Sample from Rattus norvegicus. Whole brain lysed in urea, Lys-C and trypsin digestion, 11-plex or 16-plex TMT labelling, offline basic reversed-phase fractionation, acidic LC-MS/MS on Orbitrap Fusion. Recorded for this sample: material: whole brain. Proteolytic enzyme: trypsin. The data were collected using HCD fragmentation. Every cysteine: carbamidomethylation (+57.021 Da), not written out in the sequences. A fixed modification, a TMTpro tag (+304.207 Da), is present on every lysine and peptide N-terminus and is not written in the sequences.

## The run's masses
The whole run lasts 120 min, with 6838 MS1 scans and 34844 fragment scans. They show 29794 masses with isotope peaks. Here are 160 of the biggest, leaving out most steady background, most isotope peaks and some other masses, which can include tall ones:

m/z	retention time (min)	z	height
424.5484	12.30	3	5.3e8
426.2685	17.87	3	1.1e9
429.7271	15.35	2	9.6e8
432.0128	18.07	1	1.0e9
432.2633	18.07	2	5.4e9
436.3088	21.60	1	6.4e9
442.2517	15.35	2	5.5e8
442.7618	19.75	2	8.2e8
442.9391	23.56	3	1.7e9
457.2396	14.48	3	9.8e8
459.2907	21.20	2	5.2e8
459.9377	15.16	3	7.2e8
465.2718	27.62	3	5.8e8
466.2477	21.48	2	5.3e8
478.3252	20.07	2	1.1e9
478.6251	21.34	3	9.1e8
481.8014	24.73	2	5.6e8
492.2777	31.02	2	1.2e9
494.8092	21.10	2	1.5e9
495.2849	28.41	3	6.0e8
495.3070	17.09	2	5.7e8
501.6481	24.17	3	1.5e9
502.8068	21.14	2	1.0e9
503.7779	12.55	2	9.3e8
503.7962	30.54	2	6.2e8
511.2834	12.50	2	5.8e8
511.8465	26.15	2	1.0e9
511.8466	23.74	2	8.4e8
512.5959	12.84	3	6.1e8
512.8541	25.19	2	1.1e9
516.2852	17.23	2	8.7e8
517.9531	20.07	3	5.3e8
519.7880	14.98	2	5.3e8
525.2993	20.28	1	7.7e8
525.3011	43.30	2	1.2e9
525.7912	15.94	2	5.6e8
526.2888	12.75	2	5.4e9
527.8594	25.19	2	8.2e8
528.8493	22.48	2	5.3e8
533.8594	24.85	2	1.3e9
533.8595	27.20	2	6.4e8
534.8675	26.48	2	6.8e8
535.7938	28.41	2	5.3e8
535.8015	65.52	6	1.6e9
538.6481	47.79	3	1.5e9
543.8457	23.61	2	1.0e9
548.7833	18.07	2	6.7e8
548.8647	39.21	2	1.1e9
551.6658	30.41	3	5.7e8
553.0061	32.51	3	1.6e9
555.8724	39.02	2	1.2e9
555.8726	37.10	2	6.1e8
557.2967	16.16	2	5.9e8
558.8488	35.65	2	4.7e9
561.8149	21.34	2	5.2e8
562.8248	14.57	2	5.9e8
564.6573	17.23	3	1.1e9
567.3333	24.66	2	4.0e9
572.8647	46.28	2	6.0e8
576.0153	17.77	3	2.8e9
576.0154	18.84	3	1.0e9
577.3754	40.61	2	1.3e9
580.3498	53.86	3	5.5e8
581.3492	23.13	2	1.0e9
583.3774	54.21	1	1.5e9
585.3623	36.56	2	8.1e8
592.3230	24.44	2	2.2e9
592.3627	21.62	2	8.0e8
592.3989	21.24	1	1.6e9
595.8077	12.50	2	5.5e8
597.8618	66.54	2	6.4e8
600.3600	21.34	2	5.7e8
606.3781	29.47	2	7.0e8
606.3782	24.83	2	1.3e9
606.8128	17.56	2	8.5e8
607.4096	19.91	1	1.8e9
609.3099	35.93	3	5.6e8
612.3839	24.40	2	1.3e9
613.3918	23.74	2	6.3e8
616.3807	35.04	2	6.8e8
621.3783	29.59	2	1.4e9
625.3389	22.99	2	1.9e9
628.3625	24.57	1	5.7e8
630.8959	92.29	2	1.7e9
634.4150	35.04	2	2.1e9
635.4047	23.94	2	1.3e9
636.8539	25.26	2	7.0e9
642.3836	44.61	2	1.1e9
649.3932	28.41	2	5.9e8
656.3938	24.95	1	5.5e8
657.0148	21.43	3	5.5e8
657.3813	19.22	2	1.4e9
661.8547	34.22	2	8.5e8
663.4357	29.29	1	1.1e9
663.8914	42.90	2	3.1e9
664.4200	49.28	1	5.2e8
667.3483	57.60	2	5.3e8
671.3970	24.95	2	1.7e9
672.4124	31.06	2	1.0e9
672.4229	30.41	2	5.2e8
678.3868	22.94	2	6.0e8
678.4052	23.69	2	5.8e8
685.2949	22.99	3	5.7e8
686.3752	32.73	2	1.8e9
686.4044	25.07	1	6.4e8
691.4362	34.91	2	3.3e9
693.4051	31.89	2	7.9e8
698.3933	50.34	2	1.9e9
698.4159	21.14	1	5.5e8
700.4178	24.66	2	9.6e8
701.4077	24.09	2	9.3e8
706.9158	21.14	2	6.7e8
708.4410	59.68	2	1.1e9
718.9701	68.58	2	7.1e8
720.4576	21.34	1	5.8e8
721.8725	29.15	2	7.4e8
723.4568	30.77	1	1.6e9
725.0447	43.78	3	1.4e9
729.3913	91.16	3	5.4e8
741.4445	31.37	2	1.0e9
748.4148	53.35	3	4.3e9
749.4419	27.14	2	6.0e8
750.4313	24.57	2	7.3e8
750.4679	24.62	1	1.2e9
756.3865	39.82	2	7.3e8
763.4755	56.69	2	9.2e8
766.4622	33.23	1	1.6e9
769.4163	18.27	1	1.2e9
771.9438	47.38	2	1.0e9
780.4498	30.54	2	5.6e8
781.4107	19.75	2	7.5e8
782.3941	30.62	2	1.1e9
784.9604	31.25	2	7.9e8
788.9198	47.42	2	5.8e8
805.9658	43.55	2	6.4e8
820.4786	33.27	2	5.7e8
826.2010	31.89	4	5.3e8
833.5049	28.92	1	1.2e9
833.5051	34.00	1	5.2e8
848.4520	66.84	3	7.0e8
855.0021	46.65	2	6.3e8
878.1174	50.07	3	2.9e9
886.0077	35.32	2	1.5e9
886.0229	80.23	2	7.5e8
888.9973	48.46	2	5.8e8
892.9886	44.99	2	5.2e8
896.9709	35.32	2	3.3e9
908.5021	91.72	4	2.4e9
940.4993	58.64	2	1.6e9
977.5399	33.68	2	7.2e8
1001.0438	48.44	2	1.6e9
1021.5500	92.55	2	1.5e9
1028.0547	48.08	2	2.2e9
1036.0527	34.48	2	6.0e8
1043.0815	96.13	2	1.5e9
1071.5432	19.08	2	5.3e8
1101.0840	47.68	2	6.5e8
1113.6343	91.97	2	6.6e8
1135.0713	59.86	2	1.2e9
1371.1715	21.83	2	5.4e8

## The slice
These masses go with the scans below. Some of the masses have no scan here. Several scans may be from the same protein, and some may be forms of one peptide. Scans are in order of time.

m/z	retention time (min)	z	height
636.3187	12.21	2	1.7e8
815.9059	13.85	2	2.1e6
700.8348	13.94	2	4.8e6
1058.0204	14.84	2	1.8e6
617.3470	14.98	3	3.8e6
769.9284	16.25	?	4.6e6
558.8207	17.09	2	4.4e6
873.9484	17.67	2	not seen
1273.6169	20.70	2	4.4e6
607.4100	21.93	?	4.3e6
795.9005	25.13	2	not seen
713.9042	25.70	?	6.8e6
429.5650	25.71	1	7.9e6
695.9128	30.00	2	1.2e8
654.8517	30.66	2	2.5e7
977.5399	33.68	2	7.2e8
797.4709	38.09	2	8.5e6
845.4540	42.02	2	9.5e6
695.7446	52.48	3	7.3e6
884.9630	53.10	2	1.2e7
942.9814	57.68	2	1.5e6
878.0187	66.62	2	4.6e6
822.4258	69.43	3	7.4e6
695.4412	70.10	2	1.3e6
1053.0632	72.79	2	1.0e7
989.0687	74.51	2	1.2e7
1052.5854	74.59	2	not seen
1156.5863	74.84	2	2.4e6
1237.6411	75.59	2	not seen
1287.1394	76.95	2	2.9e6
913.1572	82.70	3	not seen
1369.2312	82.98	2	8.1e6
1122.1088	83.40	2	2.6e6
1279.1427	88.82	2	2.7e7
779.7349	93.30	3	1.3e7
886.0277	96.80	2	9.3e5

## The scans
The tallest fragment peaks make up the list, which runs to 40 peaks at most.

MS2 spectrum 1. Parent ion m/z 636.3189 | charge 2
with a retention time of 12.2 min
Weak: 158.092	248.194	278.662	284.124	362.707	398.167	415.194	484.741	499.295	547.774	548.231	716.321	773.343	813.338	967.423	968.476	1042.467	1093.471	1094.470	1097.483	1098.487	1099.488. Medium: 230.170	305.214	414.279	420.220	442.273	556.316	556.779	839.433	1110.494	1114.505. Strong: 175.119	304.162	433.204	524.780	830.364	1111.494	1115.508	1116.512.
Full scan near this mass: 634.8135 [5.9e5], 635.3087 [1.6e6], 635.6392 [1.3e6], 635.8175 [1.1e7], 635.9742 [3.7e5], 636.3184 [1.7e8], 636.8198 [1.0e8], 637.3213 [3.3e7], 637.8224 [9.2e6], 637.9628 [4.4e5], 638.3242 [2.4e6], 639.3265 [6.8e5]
First choice: HGGPADEER (prob. 99%)
Protein: Superoxide dismutase [Cu-Zn] (Sod1, P07632)
Fragment matches: 433.204 y3; 175.119 y1; 304.162 y2; 830.364 y8; 442.273 b1; 420.220 b6(2+); 414.279 a1; 839.433 b6; 556.316 b3; 305.214 cleaved tag; 499.295 b2; 773.343 y7; 158.092 y1-NH3; 716.321 y6; 284.124 PAD internal; 968.476 b7; 484.741 b7(2+); 362.707 b5(2+); 415.194 y3-H2O; 813.338 y8-NH3; 548.231 y4

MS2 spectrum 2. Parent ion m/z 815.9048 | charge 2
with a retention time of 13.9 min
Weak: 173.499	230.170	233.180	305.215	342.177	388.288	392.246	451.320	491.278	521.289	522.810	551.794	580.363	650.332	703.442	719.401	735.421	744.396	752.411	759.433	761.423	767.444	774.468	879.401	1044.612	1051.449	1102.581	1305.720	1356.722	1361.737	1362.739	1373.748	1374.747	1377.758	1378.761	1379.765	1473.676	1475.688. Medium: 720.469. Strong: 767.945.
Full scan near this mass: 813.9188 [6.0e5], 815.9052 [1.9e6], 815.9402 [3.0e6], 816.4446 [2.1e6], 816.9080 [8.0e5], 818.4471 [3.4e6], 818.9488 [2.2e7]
First choice: SEEGGDGDEK (prob. 90%)
Protein: Plasma membrane calcium-transporting ATPase 1 (Atp2b1, P11505)
Fragment matches: 451.320 y1; 305.215 cleaved tag; 752.411 y4; 580.363 y2; 879.401 b6; 1051.449 b8; 650.332 b3; 392.246 b1; 521.289 b2

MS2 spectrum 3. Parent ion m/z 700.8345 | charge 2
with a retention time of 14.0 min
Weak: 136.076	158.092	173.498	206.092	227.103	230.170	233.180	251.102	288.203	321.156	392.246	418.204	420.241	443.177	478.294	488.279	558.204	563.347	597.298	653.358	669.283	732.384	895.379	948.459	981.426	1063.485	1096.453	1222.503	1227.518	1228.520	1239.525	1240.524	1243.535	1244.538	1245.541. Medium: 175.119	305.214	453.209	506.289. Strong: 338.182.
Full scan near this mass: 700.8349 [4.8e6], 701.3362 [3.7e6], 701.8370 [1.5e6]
First choice: SNPETDDYR (prob. 99%)
Protein: Sec1 family domain-containing protein 1 (Scfd1, Q62991)
Fragment matches: 338.182 y2; 175.119 y1; 305.214 cleaved tag; 506.289 b2; 453.209 y3; 1063.485 b7; 321.156 y2-NH3; 392.246 b1; 895.379 y7; 136.076 immonium Y; 158.092 y1-NH3; 669.283 y5; 732.384 b4; 948.459 b6; 478.294 a2; 558.204 PETDD internal; 227.103 PE internal; 488.279 b2-H2O; 443.177 PETD internal

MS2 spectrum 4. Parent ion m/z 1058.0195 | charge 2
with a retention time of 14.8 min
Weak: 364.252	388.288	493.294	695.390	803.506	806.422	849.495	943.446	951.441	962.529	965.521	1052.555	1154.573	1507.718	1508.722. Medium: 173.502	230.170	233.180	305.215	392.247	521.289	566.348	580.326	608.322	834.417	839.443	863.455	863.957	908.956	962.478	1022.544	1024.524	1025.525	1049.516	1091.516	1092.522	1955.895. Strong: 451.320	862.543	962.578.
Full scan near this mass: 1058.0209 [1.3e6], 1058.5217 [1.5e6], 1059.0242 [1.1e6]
First choice: SESPEQEGQGSEDK (prob. 99%)
Protein: Rho guanine nucleotide exchange factor 37 (Arhgef37, A1IGU3)
Fragment matches: 451.320 y1; 608.322 b3; 305.215 cleaved tag; 521.289 b2; 839.443 y5; 392.247 b1; 1025.525 y7 iso1; 1024.524 y7; 566.348 y2; 962.478 b6; 1049.516 precursor-NH3(2+); 1092.522 b7 iso1; 1091.516 b7; 834.417 b5; 580.326 a3; 695.390 y3; 1508.722 y11 iso1; 364.252 a1; 493.294 a2; 1507.718 y11; 806.422 a5

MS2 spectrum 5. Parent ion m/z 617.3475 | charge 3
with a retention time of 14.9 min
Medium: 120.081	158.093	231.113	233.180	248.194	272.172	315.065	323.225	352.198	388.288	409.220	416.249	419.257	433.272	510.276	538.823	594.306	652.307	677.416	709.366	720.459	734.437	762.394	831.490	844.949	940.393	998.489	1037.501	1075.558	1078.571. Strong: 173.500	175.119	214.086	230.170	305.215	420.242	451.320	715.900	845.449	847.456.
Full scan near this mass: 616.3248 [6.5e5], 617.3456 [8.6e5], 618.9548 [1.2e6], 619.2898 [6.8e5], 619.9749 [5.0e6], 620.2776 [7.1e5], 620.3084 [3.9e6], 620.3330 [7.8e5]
First choice: DSSPATRPGPEK (prob. 99%)
Protein: Centrosomal protein 170B (Cep170b, D4A1G8)
Fragment matches: 451.320 y1; 305.215 cleaved tag; 715.900 y11(2+); 420.242 b1; 831.490 y5; 594.306 b3; 677.416 y3; 734.437 y4; 416.249 y5(2+); 510.276 b7(2+); 762.394 b5

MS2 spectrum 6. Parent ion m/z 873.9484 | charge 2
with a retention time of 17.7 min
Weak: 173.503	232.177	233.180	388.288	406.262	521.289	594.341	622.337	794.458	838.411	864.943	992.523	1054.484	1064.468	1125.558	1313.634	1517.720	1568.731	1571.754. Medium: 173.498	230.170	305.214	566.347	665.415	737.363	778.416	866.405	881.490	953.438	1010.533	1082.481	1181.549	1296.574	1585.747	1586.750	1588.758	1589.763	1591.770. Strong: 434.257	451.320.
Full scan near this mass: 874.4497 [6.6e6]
First choice: ESTDESEVDK (prob. 99%)
Protein: Leucine-rich repeat-containing protein 7 (Lrrc7, P70587)
Fragment matches: 451.320 y1; 434.257 b1; 737.363 b4; 566.347 y2; 305.214 cleaved tag; 1296.574 b9; 1082.481 b7; 881.490 y5; 665.415 y3; 866.405 b5; 1181.549 b8; 953.438 b6; 1010.533 y6; 794.458 y4; 406.262 a1; 622.337 b3; 521.289 b2; 1054.484 a7; 838.411 a5; 864.943 precursor-H2O(2+); 1313.634 y9; 1064.468 b7-H2O; 1125.558 y7; 992.523 y6-H2O; 594.341 a3

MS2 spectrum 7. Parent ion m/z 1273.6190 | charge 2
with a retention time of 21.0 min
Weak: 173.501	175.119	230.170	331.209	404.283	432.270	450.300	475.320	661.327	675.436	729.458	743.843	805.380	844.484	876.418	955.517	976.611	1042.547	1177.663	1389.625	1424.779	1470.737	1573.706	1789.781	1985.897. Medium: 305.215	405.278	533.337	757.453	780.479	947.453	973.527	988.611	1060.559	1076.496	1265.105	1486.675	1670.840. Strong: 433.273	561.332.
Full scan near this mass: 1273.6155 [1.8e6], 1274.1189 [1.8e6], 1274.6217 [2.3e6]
First choice: QQPVSESPPTDEAAGSGGSEVGR (prob. 99%)
Protein: Eukaryotic translation initiation factor 3 subunit B (Eif3b, Q4G061)
Fragment matches: 561.332 b2; 433.273 b1; 1076.496 y12; 1486.675 y16; 1060.559 b7; 757.453 b4; 533.337 a2; 405.278 a1; 973.527 b6; 947.453 y11; 1265.105 precursor-NH3(2+); 305.215 cleaved tag; 1573.706 y17; 331.209 y3; 729.458 a4; 1389.625 y15; 1985.897 y21; 805.380 y9; 844.484 b5; 743.843 y16(2+); 661.327 y7; 876.418 y10; 955.517 b6-H2O; 175.119 y1; 1789.781 y19; 1042.547 b7-H2O; 1470.737 b11

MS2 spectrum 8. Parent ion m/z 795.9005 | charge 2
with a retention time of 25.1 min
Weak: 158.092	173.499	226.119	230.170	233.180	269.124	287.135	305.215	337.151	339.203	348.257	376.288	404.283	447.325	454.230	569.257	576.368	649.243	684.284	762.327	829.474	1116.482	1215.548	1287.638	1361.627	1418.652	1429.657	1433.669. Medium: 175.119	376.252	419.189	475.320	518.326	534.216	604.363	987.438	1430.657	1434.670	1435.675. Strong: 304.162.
First choice: AVEPQLDDDER (prob. 99%)
Protein: Phospholipid transfer protein (Pltp, E9PSP1)
Fragment matches: 304.162 y2; 987.438 y8; 604.363 b3; 175.119 y1; 376.252 b1; 534.216 y4; 419.189 y3; 475.320 b2; 305.215 cleaved tag; 226.119 PQ internal; 348.257 a1; 1215.548 y10; 684.284 PQLDDD internal; 576.368 a3; 454.230 VEPQ internal; 829.474 b5; 1116.482 y9; 569.257 PQLDD internal; 287.135 y2-NH3; 339.203 PQL internal; 649.243 y5; 762.327 y6; 158.092 y1-NH3; 447.325 a2; 1287.638 b9

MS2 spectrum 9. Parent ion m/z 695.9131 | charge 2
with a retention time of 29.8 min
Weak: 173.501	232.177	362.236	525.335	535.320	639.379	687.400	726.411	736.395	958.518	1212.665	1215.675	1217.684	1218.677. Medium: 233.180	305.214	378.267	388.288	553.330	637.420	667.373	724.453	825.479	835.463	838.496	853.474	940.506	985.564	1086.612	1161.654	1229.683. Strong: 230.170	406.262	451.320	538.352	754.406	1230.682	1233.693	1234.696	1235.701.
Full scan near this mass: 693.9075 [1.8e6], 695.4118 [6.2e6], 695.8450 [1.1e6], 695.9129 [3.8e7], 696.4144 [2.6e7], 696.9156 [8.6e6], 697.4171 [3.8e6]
First choice: TFNSVSK (prob. 99%)
Protein: Gamma-aminobutyric acid receptor subunit alpha-1 (Gabra1, P62813) (or a close relative)
Fragment matches: 538.352 y2; 406.262 b1; 754.406 b4; 451.320 y1; 305.214 cleaved tag; 667.373 b3; 853.474 b5; 637.420 y3; 724.453 y4; 553.330 b2; 838.496 y5; 940.506 b6; 985.564 y6; 825.479 a5; 378.267 a1; 835.463 b5-H2O; 726.411 a4; 687.400 precursor-NH3(2+); 736.395 b4-H2O; 525.335 a2; 639.379 a3; 535.320 b2-H2O

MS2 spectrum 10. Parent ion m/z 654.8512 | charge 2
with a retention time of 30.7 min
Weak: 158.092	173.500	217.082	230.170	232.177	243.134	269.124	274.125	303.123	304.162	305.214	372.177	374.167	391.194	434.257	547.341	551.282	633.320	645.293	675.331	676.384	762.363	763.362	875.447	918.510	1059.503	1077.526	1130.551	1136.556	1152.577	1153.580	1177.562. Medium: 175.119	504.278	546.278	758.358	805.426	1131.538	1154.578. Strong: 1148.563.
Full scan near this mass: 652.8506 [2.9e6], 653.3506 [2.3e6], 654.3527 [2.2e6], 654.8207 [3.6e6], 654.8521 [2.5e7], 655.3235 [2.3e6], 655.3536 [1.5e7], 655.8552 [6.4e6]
First choice: ELEEISER (prob. 65%); or ELEELSER (prob. 30%)
The I/L forms fit the peaks equally well.
Protein: Uncharacterized protein (Myh1, F1LRV9) (or a close relative)
Fragment matches under the best match: 175.119 y1; 805.426 b4; 504.278 y4; 875.447 y7; 676.384 b3; 633.320 y5; 434.257 b1; 374.167 y3-NH3; 547.341 b2; 372.177 LEE internal; 158.092 y1-NH3; 391.194 y3; 304.162 y2; 918.510 b5; 305.214 cleaved tag; 762.363 y6

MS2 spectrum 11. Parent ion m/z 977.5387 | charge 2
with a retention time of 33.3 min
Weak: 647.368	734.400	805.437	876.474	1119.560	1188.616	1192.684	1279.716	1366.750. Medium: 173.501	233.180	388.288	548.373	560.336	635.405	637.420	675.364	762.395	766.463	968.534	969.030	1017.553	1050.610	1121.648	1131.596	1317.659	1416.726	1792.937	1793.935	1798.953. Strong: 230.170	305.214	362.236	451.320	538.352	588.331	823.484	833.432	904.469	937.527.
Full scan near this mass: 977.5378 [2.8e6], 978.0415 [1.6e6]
First choice: GPESSAALNGEVSK (prob. 99%)
Protein: RIKEN cDNA D430041D05 gene like (G2, A0A8I6GJS5)
Fragment matches: 538.352 y2; 362.236 b1; 904.469 b7; 451.320 y1; 305.214 cleaved tag; 588.331 b3; 833.432 b6; 823.484 y5; 937.527 y6; 637.420 y3; 1017.553 b8; 675.364 b4; 1131.596 b9; 1317.659 b11; 1050.610 y7; 762.395 b5; 1121.648 y8; 969.030 precursor-NH3(2+); 560.336 a3; 1416.726 b12; 968.534 precursor-H2O(2+); 766.463 y4; 1279.716 y10; 1192.684 y9; 647.368 a4; 876.474 a7; 734.400 a5; 1366.750 y11; 1188.616 b10; 805.437 a6

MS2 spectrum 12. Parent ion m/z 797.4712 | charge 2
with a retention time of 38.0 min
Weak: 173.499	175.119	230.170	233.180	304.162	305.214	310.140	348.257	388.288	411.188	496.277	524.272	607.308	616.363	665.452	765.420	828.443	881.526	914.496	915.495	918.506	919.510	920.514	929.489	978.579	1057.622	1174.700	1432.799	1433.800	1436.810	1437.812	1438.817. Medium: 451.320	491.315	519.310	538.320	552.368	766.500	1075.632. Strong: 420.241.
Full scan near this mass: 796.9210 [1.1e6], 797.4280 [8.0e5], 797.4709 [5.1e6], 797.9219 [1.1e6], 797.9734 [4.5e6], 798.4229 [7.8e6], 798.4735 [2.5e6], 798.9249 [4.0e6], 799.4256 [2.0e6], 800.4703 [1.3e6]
First choice: DVPPDTITK (prob. 99%)
Protein: Leucine-rich repeat-containing protein 7 (Lrrc7, P70587)
Fragment matches: 420.241 b1; 519.310 b2; 1075.632 y7; 552.368 y2; 451.320 y1; 538.320 y7(2+); 766.500 y4; 491.315 a2; 978.579 y6; 828.443 b5; 305.214 cleaved tag; 665.452 y3; 616.363 b3; 1174.700 y8; 524.272 PPDTI internal; 411.188 PPDT internal; 881.526 y5; 310.140 PPD internal; 1057.622 y7-H2O; 929.489 b6

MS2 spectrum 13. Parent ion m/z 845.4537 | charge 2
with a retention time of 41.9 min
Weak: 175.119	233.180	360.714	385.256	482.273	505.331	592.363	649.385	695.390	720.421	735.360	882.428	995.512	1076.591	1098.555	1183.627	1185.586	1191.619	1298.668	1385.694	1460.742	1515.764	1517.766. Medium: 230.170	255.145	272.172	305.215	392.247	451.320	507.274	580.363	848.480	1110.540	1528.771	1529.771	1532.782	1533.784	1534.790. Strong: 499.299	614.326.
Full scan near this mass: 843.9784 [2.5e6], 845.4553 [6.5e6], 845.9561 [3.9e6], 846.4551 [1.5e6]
First choice: SDGGNFLDEK (prob. 99%)
Protein: SPARC/osteonectin, cwcv and kazal like domains proteoglycan 3 (Spock3, A0A8I6AMA2)
Fragment matches: 392.247 b1; 305.215 cleaved tag; 451.320 y1; 580.363 y2; 1110.540 b8; 507.274 b2; 695.390 y3; 735.360 b5; 882.428 b6; 1183.627 y8; 995.512 b7

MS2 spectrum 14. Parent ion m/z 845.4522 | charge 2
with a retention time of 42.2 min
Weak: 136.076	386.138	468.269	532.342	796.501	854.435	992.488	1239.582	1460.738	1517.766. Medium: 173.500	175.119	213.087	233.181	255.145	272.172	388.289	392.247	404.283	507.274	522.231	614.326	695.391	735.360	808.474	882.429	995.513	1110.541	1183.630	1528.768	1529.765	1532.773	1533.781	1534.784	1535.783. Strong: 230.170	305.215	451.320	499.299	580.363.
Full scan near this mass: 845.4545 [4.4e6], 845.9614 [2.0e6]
The same precursor as scan 13 and at about the same time. The peaks in common include scan 13's b5, b6, b7, b8, y1, y2, y3 and y8.
First choice: SDGGNFLDEK (prob. 99%)
Protein: SPARC/osteonectin, cwcv and kazal like domains proteoglycan 3 (Spock3, A0A8I6AMA2)
Fragment matches: 451.320 y1; 305.215 cleaved tag; 580.363 y2; 507.274 b2; 1110.541 b8; 392.247 b1; 695.391 y3; 735.360 b5; 882.429 b6; 808.474 y4; 995.513 b7; 1183.630 y8; 854.435 a6; 1239.582 b9

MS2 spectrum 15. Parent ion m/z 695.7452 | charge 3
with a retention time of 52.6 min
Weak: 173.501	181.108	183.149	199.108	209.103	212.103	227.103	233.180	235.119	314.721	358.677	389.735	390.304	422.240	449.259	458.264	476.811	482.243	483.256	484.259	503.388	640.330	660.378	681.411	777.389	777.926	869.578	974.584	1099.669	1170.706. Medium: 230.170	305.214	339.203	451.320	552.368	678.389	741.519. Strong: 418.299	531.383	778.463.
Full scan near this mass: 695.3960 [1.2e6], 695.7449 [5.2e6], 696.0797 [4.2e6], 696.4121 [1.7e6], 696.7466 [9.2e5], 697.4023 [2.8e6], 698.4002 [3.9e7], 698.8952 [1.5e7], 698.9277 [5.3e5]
First choice: LIPLQTEAHPETK (prob. 99%)
Protein: Leucine-rich repeat-containing protein 7 (Lrrc7, P70587)
Fragment matches: 531.383 b2; 778.463 y4; 418.299 b1; 552.368 y2; 451.320 y1; 741.519 b4; 305.214 cleaved tag; 339.203 PLQ internal; 390.304 a1; 681.411 y3; 1170.706 b8; 1099.669 b7; 503.388 a2; 869.578 b5; 777.926 y11(2+); 389.735 y4(2+); 640.330 PLQTEA internal; 449.259 y5-H2O(2+); 181.108 AH-CO internal; 209.103 AH internal; 235.119 HP internal; 458.264 y5(2+); 199.108 PE-CO internal; 227.103 PE internal

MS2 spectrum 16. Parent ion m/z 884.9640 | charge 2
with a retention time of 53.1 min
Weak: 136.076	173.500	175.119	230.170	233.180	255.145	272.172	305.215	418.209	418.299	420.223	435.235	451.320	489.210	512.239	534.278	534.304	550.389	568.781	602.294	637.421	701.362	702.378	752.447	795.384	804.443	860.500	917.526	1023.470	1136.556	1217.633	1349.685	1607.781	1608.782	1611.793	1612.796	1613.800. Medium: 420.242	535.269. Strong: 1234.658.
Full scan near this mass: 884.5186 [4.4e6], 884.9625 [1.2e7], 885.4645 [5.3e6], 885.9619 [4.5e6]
First choice: DDPYNNLVVYPR (prob. 99%)
Protein: Arginase-2, mitochondrial (Arg2, O08701)
Fragment matches: 1234.658 y10; 535.269 b2; 420.242 b1; 272.172 y2; 1349.685 y11; 255.145 y2-NH3; 305.215 cleaved tag; 435.235 y3; 1023.470 b6; 602.294 PYNNL internal; 175.119 y1; 418.209 y3-NH3; 534.304 y4; 795.384 b4; 1136.556 b7; 489.210 PYNN internal; 136.076 immonium Y; 701.362 PYNNLV internal; 860.500 y7

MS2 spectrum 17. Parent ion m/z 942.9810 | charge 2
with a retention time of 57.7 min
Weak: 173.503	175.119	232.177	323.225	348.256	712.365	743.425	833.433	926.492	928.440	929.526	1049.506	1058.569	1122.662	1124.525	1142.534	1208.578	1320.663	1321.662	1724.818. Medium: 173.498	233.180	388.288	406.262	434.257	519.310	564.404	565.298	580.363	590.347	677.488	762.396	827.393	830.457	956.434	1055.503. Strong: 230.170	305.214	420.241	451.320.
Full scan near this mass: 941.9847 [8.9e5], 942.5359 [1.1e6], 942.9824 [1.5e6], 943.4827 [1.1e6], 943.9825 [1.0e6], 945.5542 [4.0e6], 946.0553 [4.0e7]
First choice: EMFDEVSYEK (prob. 99%)
Protein: Endoplasmic reticulum aminopeptidase 1 (Erap1, Q9JJ22)
Fragment matches: 451.320 y1; 305.214 cleaved tag; 434.257 b1; 956.434 b5; 406.262 a1; 827.393 b4; 830.457 y4; 580.363 y2; 565.298 b2; 1055.503 b6; 743.425 y3; 1142.534 b7; 712.365 b3; 1058.569 y6; 929.526 y5; 1321.662 y8 iso1; 1320.663 y8; 928.440 a5; 1124.525 b7-H2O
Probable co-eluting peptide: DVAGDASESALLK (2+, m/z 942.53): 519.310 b2; 564.404 y2; 590.347 b3; 677.488 y3; 762.396 b5; 833.433 b6; 1049.506 b8; 1122.662 y8

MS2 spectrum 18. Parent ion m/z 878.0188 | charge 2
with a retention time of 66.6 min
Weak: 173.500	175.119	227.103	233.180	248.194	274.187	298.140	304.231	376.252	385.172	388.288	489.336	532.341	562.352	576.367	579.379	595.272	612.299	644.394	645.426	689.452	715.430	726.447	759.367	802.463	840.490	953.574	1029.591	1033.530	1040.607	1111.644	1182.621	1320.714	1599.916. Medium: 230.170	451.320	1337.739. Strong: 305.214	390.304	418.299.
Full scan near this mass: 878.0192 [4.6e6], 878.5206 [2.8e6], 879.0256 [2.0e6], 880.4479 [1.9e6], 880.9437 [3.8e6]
First choice: IPEASLNFQK (prob. 99%)
Protein: Centrosomal protein 170B (Cep170b, D4A1G8)
Fragment matches: 418.299 b1; 390.304 a1; 305.214 cleaved tag; 451.320 y1; 1337.739 y9; 726.447 y3; 579.379 y2; 840.490 y4; 298.140 PEA internal; 1040.607 y6; 953.574 y5; 644.394 b3; 802.463 b5; 562.352 y2-NH3; 227.103 PE internal; 1029.591 b7; 715.430 b4; 1111.644 y7; 1320.714 y9-NH3; 385.172 PEAS internal; 612.299 PEASLN internal

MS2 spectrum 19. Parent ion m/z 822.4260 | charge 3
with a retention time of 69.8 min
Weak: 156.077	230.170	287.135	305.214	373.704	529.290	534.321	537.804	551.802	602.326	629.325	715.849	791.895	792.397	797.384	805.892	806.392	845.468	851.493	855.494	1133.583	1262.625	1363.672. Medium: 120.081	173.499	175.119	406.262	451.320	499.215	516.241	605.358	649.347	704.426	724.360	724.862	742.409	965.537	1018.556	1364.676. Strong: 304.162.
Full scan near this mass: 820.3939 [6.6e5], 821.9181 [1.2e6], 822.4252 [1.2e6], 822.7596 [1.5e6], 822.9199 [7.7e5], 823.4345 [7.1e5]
First choice: TQAVFNHTEDYILLPDER (prob. 99%)
Protein: Cleavage stimulation factor subunit 1 (Cstf1, Q5BJQ6)
Fragment matches: 304.162 y2; 605.358 b3; 704.426 b4; 175.119 y1; 516.241 y4; 965.537 b6; 1018.556 y8; 724.360 b10(2+); 724.862 b10(2+) iso1; 742.409 y6; 499.215 y4-NH3; 120.081 immonium F; 1364.676 y11 iso1; 406.262 b1; 851.493 b5; 629.325 y5; 1363.672 y11; 551.802 b7(2+); 534.321 b2; 305.214 cleaved tag; 1262.625 y10; 1133.583 y9; 797.384 b11-NH3(2+); 715.849 b10-NH3(2+); 806.392 b11(2+) iso1; 287.135 y2-NH3; 855.494 y7; 602.326 b8(2+); 805.892 b11(2+)

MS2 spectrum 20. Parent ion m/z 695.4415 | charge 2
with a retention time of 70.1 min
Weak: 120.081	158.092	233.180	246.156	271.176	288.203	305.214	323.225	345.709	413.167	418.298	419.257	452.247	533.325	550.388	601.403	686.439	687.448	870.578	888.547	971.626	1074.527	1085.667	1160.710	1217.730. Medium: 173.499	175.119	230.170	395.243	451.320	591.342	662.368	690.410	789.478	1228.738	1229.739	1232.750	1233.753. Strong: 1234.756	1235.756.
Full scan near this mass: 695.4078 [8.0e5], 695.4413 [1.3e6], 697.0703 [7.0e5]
First choice: NTAVVVTLLR (prob. 99%)
Protein: Protein TANC1 (Tanc1, Q6F6B3)
Fragment matches: 175.119 y1; 690.410 b4; 789.478 b5; 591.342 b3; 305.214 cleaved tag; 888.547 b6; 419.257 b1; 971.626 y9; 870.578 y8; 288.203 y2; 158.092 y1-NH3; 271.176 y2-NH3; 686.439 precursor-H2O(2+); 601.403 y5

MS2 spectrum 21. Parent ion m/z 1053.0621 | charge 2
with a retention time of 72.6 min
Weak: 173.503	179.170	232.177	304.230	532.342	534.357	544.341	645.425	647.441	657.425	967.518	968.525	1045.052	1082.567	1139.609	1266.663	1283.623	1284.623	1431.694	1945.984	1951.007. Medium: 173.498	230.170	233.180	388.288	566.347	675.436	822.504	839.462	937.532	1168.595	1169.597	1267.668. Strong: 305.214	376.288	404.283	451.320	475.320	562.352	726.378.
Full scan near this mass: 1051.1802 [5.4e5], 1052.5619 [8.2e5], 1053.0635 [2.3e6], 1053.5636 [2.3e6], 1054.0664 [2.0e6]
First choice: VASLFDSNQICDK (prob. 99%)
Protein: RCG25289 (Epm2aip1, A6I3J2)
Fragment matches: 404.283 b1; 451.320 y1; 305.214 cleaved tag; 562.352 b3; 726.378 y3; 376.288 a1; 475.320 b2; 937.532 b6; 675.436 b4; 566.347 y2; 1169.597 y7 iso1; 822.504 b5; 839.462 y4; 1168.595 y7; 1267.668 b9 iso1; 544.341 b3-H2O; 1266.663 b9; 657.425 b4-H2O; 647.441 a4; 534.357 a3; 1284.623 y8 iso1; 968.525 y5 iso1; 967.518 y5; 1283.623 y8

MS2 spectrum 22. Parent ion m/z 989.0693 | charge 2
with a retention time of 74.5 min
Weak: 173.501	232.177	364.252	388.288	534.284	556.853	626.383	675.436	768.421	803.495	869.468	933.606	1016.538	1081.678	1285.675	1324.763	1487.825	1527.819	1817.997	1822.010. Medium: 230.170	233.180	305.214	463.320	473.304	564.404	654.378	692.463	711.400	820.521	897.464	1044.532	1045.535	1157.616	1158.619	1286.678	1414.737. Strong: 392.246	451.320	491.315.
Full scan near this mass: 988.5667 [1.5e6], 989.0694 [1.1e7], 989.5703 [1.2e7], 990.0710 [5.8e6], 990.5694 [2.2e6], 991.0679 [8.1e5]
First choice: SVYGGEFIQQLK (prob. 99%)
Protein: Regulation of nuclear pre-mRNA domain-containing protein (Rprd1b, B5DEK0)
Fragment matches: 451.320 y1; 392.246 b1; 491.315 b2; 564.404 y2; 897.464 b6; 305.214 cleaved tag; 1045.535 b7 iso1; 1044.532 b7; 654.378 b3; 692.463 y3; 820.521 y4; 1158.619 b8 iso1; 463.320 a2; 711.400 b4; 1157.616 b8; 473.304 b2-H2O; 364.252 a1; 803.495 y4-NH3; 768.421 b5; 1016.538 a7; 869.468 a6; 675.436 y3-NH3; 626.383 a3; 933.606 y5; 1285.675 b9

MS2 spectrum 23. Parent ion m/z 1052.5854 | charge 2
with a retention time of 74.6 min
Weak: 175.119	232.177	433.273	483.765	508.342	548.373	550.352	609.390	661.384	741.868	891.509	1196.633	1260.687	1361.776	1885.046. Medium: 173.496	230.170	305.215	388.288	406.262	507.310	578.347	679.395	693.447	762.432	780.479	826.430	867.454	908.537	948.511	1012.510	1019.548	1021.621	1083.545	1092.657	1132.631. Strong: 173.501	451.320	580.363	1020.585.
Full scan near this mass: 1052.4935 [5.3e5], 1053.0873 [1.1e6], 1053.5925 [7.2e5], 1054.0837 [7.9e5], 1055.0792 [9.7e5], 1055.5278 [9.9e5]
First choice: TTATM(+15.99)WALQSIEK (prob. 99%)
Protein: Transmembrane protein 205 (Tmem205, A6JNV8)
Fragment matches: 451.320 y1; 1020.585 precursor-CH4SO(2+); 580.363 y2; 679.395 b4; 780.479 y4; 406.262 b1; 305.215 cleaved tag; 578.347 b3; 1019.548 b7-CH4SO; 762.432 b5-CH4SO; 693.447 y3; 1021.621 y6; 1012.510 b6; 908.537 y5; 507.310 b2; 1083.545 b7; 1092.657 y7; 826.430 b5; 1132.631 b8-CH4SO; 948.511 b6-CH4SO; 1196.633 b8; 550.352 a3; 1260.687 b9-CH4SO; 1361.776 y9-CH4SO; 661.384 b4-H2O; 891.509 y5-NH3

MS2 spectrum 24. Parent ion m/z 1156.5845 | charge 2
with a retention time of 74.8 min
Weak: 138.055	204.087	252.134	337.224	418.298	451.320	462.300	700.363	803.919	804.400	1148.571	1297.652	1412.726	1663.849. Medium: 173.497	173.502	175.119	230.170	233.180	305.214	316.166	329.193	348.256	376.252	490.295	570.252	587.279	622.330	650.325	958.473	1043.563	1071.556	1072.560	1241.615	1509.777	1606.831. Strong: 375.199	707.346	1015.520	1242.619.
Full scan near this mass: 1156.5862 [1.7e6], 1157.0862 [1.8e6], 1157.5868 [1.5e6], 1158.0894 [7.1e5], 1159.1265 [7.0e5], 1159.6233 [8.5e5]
First choice: ANCGPPGLPEPAFLPDAER (prob. 99%)
Protein: Centrosomal protein 170B (Cep170b, D4A1G8)
Fragment matches: 375.199 y3; 1015.520 y9; 707.346 b4; 376.252 b1; 175.119 y1; 1241.615 y11; 587.279 y5; 490.295 b2; 622.330 a3; 650.325 b3; 305.214 cleaved tag; 1072.560 b8 iso1; 1071.556 b8; 348.256 a1; 958.473 b7; 570.252 y5-NH3; 1043.563 a8; 316.166 PAF internal; 804.400 b5; 462.300 a2; 700.363 y6; 1297.652 b10; 252.134 GPP internal

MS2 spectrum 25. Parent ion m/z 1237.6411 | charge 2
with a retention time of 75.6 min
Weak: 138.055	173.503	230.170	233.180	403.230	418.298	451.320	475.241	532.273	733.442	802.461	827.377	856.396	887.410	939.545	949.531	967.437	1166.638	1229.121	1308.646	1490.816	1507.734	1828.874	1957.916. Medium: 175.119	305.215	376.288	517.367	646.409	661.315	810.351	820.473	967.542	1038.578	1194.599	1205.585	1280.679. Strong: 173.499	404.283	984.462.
First choice: VLESSFAQNPLPPEEELDR (prob. 99%)
Protein: Zinc fingers and homeoboxes protein 3 (Zhx3, Q80Z36)
Fragment matches: 984.462 y8; 404.283 b1; 1194.599 y10; 175.119 y1; 305.215 cleaved tag; 376.288 a1; 646.409 b3; 1280.679 b9; 517.367 b2; 820.473 b5; 967.542 b6; 661.315 y5; 1038.578 b7; 733.442 b4; 949.531 b6-H2O; 403.230 y3; 887.410 y7; 532.273 y4; 967.437 y8-NH3; 802.461 b5-H2O; 1490.816 b11; 939.545 a6; 1166.638 b8; 1308.646 y11; 1229.121 precursor-NH3(2+); 1828.874 y16; 1507.734 y13; 1957.916 y17

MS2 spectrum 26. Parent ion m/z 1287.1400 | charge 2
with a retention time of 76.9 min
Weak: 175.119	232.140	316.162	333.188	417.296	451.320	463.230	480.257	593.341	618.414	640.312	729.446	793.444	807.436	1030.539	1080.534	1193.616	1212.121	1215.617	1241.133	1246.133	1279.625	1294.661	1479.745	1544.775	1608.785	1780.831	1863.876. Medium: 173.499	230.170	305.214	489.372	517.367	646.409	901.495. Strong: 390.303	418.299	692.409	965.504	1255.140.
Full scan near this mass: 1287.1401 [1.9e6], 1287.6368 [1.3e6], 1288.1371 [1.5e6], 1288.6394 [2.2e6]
First choice: IVEM(+15.99)GDENATLDGTDVLFTGR (prob. 99%)
Protein: Putative hydrolase DDAH2 (Ddah2, Q6MG60)
Fragment matches: 418.299 b1; 692.409 y6; 1255.140 precursor-CH4SO(2+); 390.303 a1; 517.367 b2; 305.214 cleaved tag; 646.409 b3; 489.372 a2; 901.495 b6-CH4SO; 333.188 y3; 593.341 y5; 480.257 y4; 1608.785 b12; 232.140 y2; 175.119 y1; 1294.661 y12; 807.436 y7; 1080.534 y10; 729.446 b4-CH4SO; 618.414 a3; 793.444 b4; 1215.617 b9-CH4SO; 1030.539 b7-CH4SO; 316.162 y3-NH3; 1544.775 b12-CH4SO; 1863.876 b15-H2O; 1193.616 y11; 1279.625 b9; 1780.831 y17; 1479.745 y14; 463.230 y4-NH3

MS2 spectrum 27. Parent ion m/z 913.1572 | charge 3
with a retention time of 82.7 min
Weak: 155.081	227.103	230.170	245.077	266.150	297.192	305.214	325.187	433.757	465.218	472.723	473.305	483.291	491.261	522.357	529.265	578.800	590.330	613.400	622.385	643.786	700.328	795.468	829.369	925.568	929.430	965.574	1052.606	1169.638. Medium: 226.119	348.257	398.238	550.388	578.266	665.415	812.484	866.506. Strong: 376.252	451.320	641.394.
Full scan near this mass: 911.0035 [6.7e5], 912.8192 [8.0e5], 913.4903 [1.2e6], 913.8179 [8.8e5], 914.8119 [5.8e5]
First choice: APPAPGAVSGSSGEVDELFDVK (prob. 99%)
Protein: Coatomer subunit epsilon (Cope, A6KA59)
Fragment matches: 376.252 b1; 641.394 b4; 451.320 y1; 550.388 y2; 665.415 y3; 348.257 a1; 812.484 y4; 226.119 APG internal; 866.506 b7; 305.214 cleaved tag; 965.574 b8; 491.261 PPAPGA internal; 155.081 PG internal; 1169.638 y7; 925.568 y5; 325.187 PGAV internal; 613.400 a4; 473.305 b2; 266.150 PPA internal; 245.077 DE internal; 795.468 b6; 1052.606 b9

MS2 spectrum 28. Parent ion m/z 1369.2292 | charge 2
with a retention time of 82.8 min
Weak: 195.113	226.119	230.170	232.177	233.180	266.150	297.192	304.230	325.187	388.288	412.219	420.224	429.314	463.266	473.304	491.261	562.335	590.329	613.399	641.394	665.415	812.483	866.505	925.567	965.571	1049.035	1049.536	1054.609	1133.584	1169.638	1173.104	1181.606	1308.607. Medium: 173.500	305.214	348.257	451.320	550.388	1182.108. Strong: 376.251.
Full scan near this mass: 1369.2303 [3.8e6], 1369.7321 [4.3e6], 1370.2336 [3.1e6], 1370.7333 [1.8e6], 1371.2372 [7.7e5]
Same neutral mass as scan 27, in a different charge state and at about the same time. Shared peaks include scan 27's b7, b8, y1, y2, y3, y4, y5 and y7.
First choice: APPAPGAVSGSSGEVDELFDVK (prob. 99%)
Protein: Coatomer subunit epsilon (Cope, A6KA59)
Fragment matches: 376.251 b1; 550.388 y2; 451.320 y1; 348.257 a1; 305.214 cleaved tag; 641.394 b4; 665.415 y3; 266.150 PPA internal; 812.483 y4; 613.399 a4; 1054.609 y6; 473.304 b2; 491.261 PPAPGA internal; 1049.536 y18(2+) iso1; 925.567 y5; 226.119 APG internal; 1181.606 y21(2+); 195.113 PP internal; 325.187 PGAV internal; 1169.638 y7; 1173.104 y21-NH3(2+); 420.224 PPAPG internal; 1049.035 y18(2+); 965.571 b8; 866.505 b7; 412.219 PGAVS internal

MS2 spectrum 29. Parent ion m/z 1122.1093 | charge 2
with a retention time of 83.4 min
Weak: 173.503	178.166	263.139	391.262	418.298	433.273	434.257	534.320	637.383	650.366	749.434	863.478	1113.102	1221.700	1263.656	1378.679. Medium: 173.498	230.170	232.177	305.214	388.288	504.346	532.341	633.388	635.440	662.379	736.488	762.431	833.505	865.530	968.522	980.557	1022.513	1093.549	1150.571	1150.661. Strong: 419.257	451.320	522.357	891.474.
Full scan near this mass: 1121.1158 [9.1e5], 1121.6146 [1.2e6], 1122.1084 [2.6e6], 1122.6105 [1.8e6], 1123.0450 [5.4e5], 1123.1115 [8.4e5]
First choice: NLTEEMAGLDETIAK (prob. 99%)
Protein: Uncharacterized protein (Myh1, F1LRV9)
Fragment matches: 451.320 y1; 419.257 b1; 522.357 y2; 891.474 b5; 762.431 b4; 305.214 cleaved tag; 532.341 b2; 1022.513 b6; 1093.549 b7; 633.388 b3; 1150.661 y8; 865.530 y5; 1150.571 b8; 635.440 y3; 736.488 y4; 504.346 a2; 980.557 y6; 1113.102 precursor-H2O(2+); 863.478 a5; 1378.679 b10; 1221.700 y9; 1263.656 b9; 391.262 a1

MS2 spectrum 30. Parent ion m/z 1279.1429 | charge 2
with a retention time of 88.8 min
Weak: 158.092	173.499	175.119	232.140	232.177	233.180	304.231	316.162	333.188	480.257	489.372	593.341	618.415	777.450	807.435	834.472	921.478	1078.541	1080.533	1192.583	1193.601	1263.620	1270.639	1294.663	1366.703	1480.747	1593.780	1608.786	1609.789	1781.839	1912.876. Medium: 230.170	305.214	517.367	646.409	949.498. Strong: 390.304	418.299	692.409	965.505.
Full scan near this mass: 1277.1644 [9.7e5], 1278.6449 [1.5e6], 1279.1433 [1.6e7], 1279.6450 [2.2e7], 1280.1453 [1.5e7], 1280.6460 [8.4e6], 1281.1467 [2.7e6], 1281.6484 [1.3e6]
Relative to scan 26, the neutral mass is about 15.99 Da lighter. The peaks in common include that scan's y2, y3, y4, y5, y6, y7, y10 and y12. Shifted by that mass: that scan's b4 to 777.450, b9 to 1263.620.
First choice: IVEMGDENATLDGTDVLFTGR (prob. 99%)
Protein: Putative hydrolase DDAH2 (Ddah2, Q6MG60)
Fragment matches: 418.299 b1; 965.505 y9; 692.409 y6; 390.304 a1; 646.409 b3; 517.367 b2; 305.214 cleaved tag; 949.498 b6; 777.450 b4; 593.341 y5; 175.119 y1; 480.257 y4; 333.188 y3; 232.140 y2; 618.415 a3; 316.162 y3-NH3; 1080.533 y10; 834.472 b5; 489.372 a2; 1078.541 b7; 1192.583 b8; 1608.786 y15; 1263.620 b9; 158.092 y1-NH3; 1270.639 precursor-NH3(2+); 1294.663 y12; 807.435 y7

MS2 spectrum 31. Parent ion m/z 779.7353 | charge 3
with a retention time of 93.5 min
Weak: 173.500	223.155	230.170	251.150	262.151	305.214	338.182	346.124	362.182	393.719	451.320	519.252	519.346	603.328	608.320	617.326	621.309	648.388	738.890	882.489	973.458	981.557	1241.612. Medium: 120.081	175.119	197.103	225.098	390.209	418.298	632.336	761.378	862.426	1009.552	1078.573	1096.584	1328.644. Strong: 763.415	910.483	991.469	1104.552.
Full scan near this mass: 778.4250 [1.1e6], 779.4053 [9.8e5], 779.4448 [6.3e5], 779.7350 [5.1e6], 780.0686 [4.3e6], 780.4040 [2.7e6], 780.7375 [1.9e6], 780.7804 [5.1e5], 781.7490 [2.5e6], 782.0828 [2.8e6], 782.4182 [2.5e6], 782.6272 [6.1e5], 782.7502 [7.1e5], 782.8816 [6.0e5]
First choice: LTEDFVSHLETELEQSR (prob. 99%)
Protein: Ecotropic viral integration site 5-like (Evi5l, A0A0G2K1A4)
Fragment matches: 763.415 b4; 991.469 y8; 1104.552 y9; 910.483 b5; 120.081 immonium F; 862.426 y7; 1096.584 b7; 418.298 b1; 632.336 y5; 225.098 SH internal; 1009.552 b6; 1328.644 y11; 390.209 y3; 1078.573 b7-H2O; 175.119 y1; 197.103 SH-CO internal; 761.378 y6; 1241.612 y10; 519.346 b2; 648.388 b3; 621.309 y10(2+); 338.182 SHL internal; 223.155 HL-CO internal; 973.458 y8-H2O; 251.150 HL internal; 882.489 a5; 519.252 y4; 305.214 cleaved tag; 608.320 b8-H2O(2+); 346.124 TED internal; 617.326 b8(2+); 262.151 y2; 981.557 a6

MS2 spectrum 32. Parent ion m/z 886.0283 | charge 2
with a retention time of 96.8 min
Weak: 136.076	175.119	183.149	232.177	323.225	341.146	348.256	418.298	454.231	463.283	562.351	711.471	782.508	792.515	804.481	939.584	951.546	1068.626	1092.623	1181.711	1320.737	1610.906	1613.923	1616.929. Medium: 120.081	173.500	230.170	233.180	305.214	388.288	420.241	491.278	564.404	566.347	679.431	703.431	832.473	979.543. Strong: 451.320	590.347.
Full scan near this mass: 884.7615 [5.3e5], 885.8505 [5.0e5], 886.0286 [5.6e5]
First choice: DAVIEFLLDK (prob. 99%)
Protein: Replication termination factor 2 (Rtf2, Q3T1J8)
Fragment matches: 451.320 y1; 590.347 b3; 305.214 cleaved tag; 832.473 b5; 491.278 b2; 420.241 b1; 703.431 b4; 979.543 b6; 566.347 y2; 679.431 y3; 120.081 immonium F; 1092.623 b7; 939.584 y5; 792.515 y4; 562.351 a3; 1068.626 y6; 1320.737 b9; 463.283 a2; 1181.711 y7; 951.546 a6; 804.481 a5

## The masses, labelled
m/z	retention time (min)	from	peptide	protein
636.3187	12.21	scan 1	HGGPADEER	Sod1
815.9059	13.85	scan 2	SEEGGDGDEK	Atp2b1
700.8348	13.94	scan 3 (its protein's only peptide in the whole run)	SNPETDDYR	Scfd1 (rests on one peptide)
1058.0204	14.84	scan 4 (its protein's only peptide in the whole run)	SESPEQEGQGSEDK	Arhgef37 (rests on one peptide)
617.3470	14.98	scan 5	DSSPATRPGPEK	Cep170b
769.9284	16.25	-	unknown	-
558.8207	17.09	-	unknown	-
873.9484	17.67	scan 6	ESTDESEVDK	Lrrc7
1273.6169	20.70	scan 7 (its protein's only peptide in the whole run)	QQPVSESPPTDEAAGSGGSEVGR	Eif3b (rests on one peptide)
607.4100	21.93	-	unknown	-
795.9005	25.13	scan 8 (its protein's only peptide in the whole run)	AVEPQLDDDER	Pltp (rests on one peptide)
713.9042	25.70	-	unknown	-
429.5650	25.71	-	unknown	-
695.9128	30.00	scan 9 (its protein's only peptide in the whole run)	TFNSVSK	Gabra1 (or a close relative) (rests on one peptide)
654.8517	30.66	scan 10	ELEEISER (I or L uncertain)	Myh1 (or a close relative)
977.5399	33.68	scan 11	GPESSAALNGEVSK	RIKEN cDNA D430041D05 gene like (A0A8I6GJS5)
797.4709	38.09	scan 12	DVPPDTITK	Lrrc7
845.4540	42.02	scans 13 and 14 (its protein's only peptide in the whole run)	SDGGNFLDEK	Spock3 (rests on one peptide)
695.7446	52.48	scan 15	LIPLQTEAHPETK	Lrrc7
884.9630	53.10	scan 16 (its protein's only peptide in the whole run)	DDPYNNLVVYPR	Arg2 (rests on one peptide)
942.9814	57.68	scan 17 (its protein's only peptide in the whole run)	EMFDEVSYEK	Erap1 (rests on one peptide)
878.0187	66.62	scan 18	IPEASLNFQK	Cep170b
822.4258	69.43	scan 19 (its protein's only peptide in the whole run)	TQAVFNHTEDYILLPDER	Cstf1 (rests on one peptide)
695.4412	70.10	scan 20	NTAVVVTLLR	Tanc1
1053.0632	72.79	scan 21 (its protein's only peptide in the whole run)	VASLFDSNQICDK	Epm2aip1 (rests on one peptide)
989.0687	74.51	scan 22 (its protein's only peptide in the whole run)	SVYGGEFIQQLK	Rprd1b (rests on one peptide)
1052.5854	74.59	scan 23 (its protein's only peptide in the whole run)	TTATM(+15.99)WALQSIEK	Tmem205 (rests on one peptide)
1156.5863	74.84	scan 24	ANCGPPGLPEPAFLPDAER	Cep170b
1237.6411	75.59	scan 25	VLESSFAQNPLPPEEELDR	Zhx3
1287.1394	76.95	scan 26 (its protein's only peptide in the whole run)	IVEM(+15.99)GDENATLDGTDVLFTGR	Ddah2 (rests on one peptide)
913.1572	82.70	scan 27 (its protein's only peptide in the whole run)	APPAPGAVSGSSGEVDELFDVK	Cope (rests on one peptide)
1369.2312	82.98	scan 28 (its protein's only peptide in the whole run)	APPAPGAVSGSSGEVDELFDVK	Cope (rests on one peptide)
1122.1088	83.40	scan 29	NLTEEMAGLDETIAK	Myh1
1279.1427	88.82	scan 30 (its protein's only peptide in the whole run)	IVEMGDENATLDGTDVLFTGR	Ddah2 (rests on one peptide)
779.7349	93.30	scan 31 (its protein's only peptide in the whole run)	LTEDFVSHLETELEQSR	Evi5l (rests on one peptide)
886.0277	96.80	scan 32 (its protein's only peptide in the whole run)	DAVIEFLLDK	Rtf2 (rests on one peptide)

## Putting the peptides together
- Scans 5, 18 and 24: 3 peptides of Centrosomal protein 170B (Cep170b, D4A1G8). These scans cover residues 508-519, 1371-1380 and 1554-1572 of its 1575 residues.
- Scans 6, 12 and 15: 3 peptides of Leucine-rich repeat-containing protein 7 (Lrrc7, P70587). These scans cover residues 406-418, 665-674 and 1316-1324 of its 1490 residues.
- Scans 10 and 29: 2 peptides of Uncharacterized protein (Myh1, F1LRV9). These scans cover residues 985-999 and 1150-1157 of its 1943 residues. 1 of the peptides could also come from a close relative.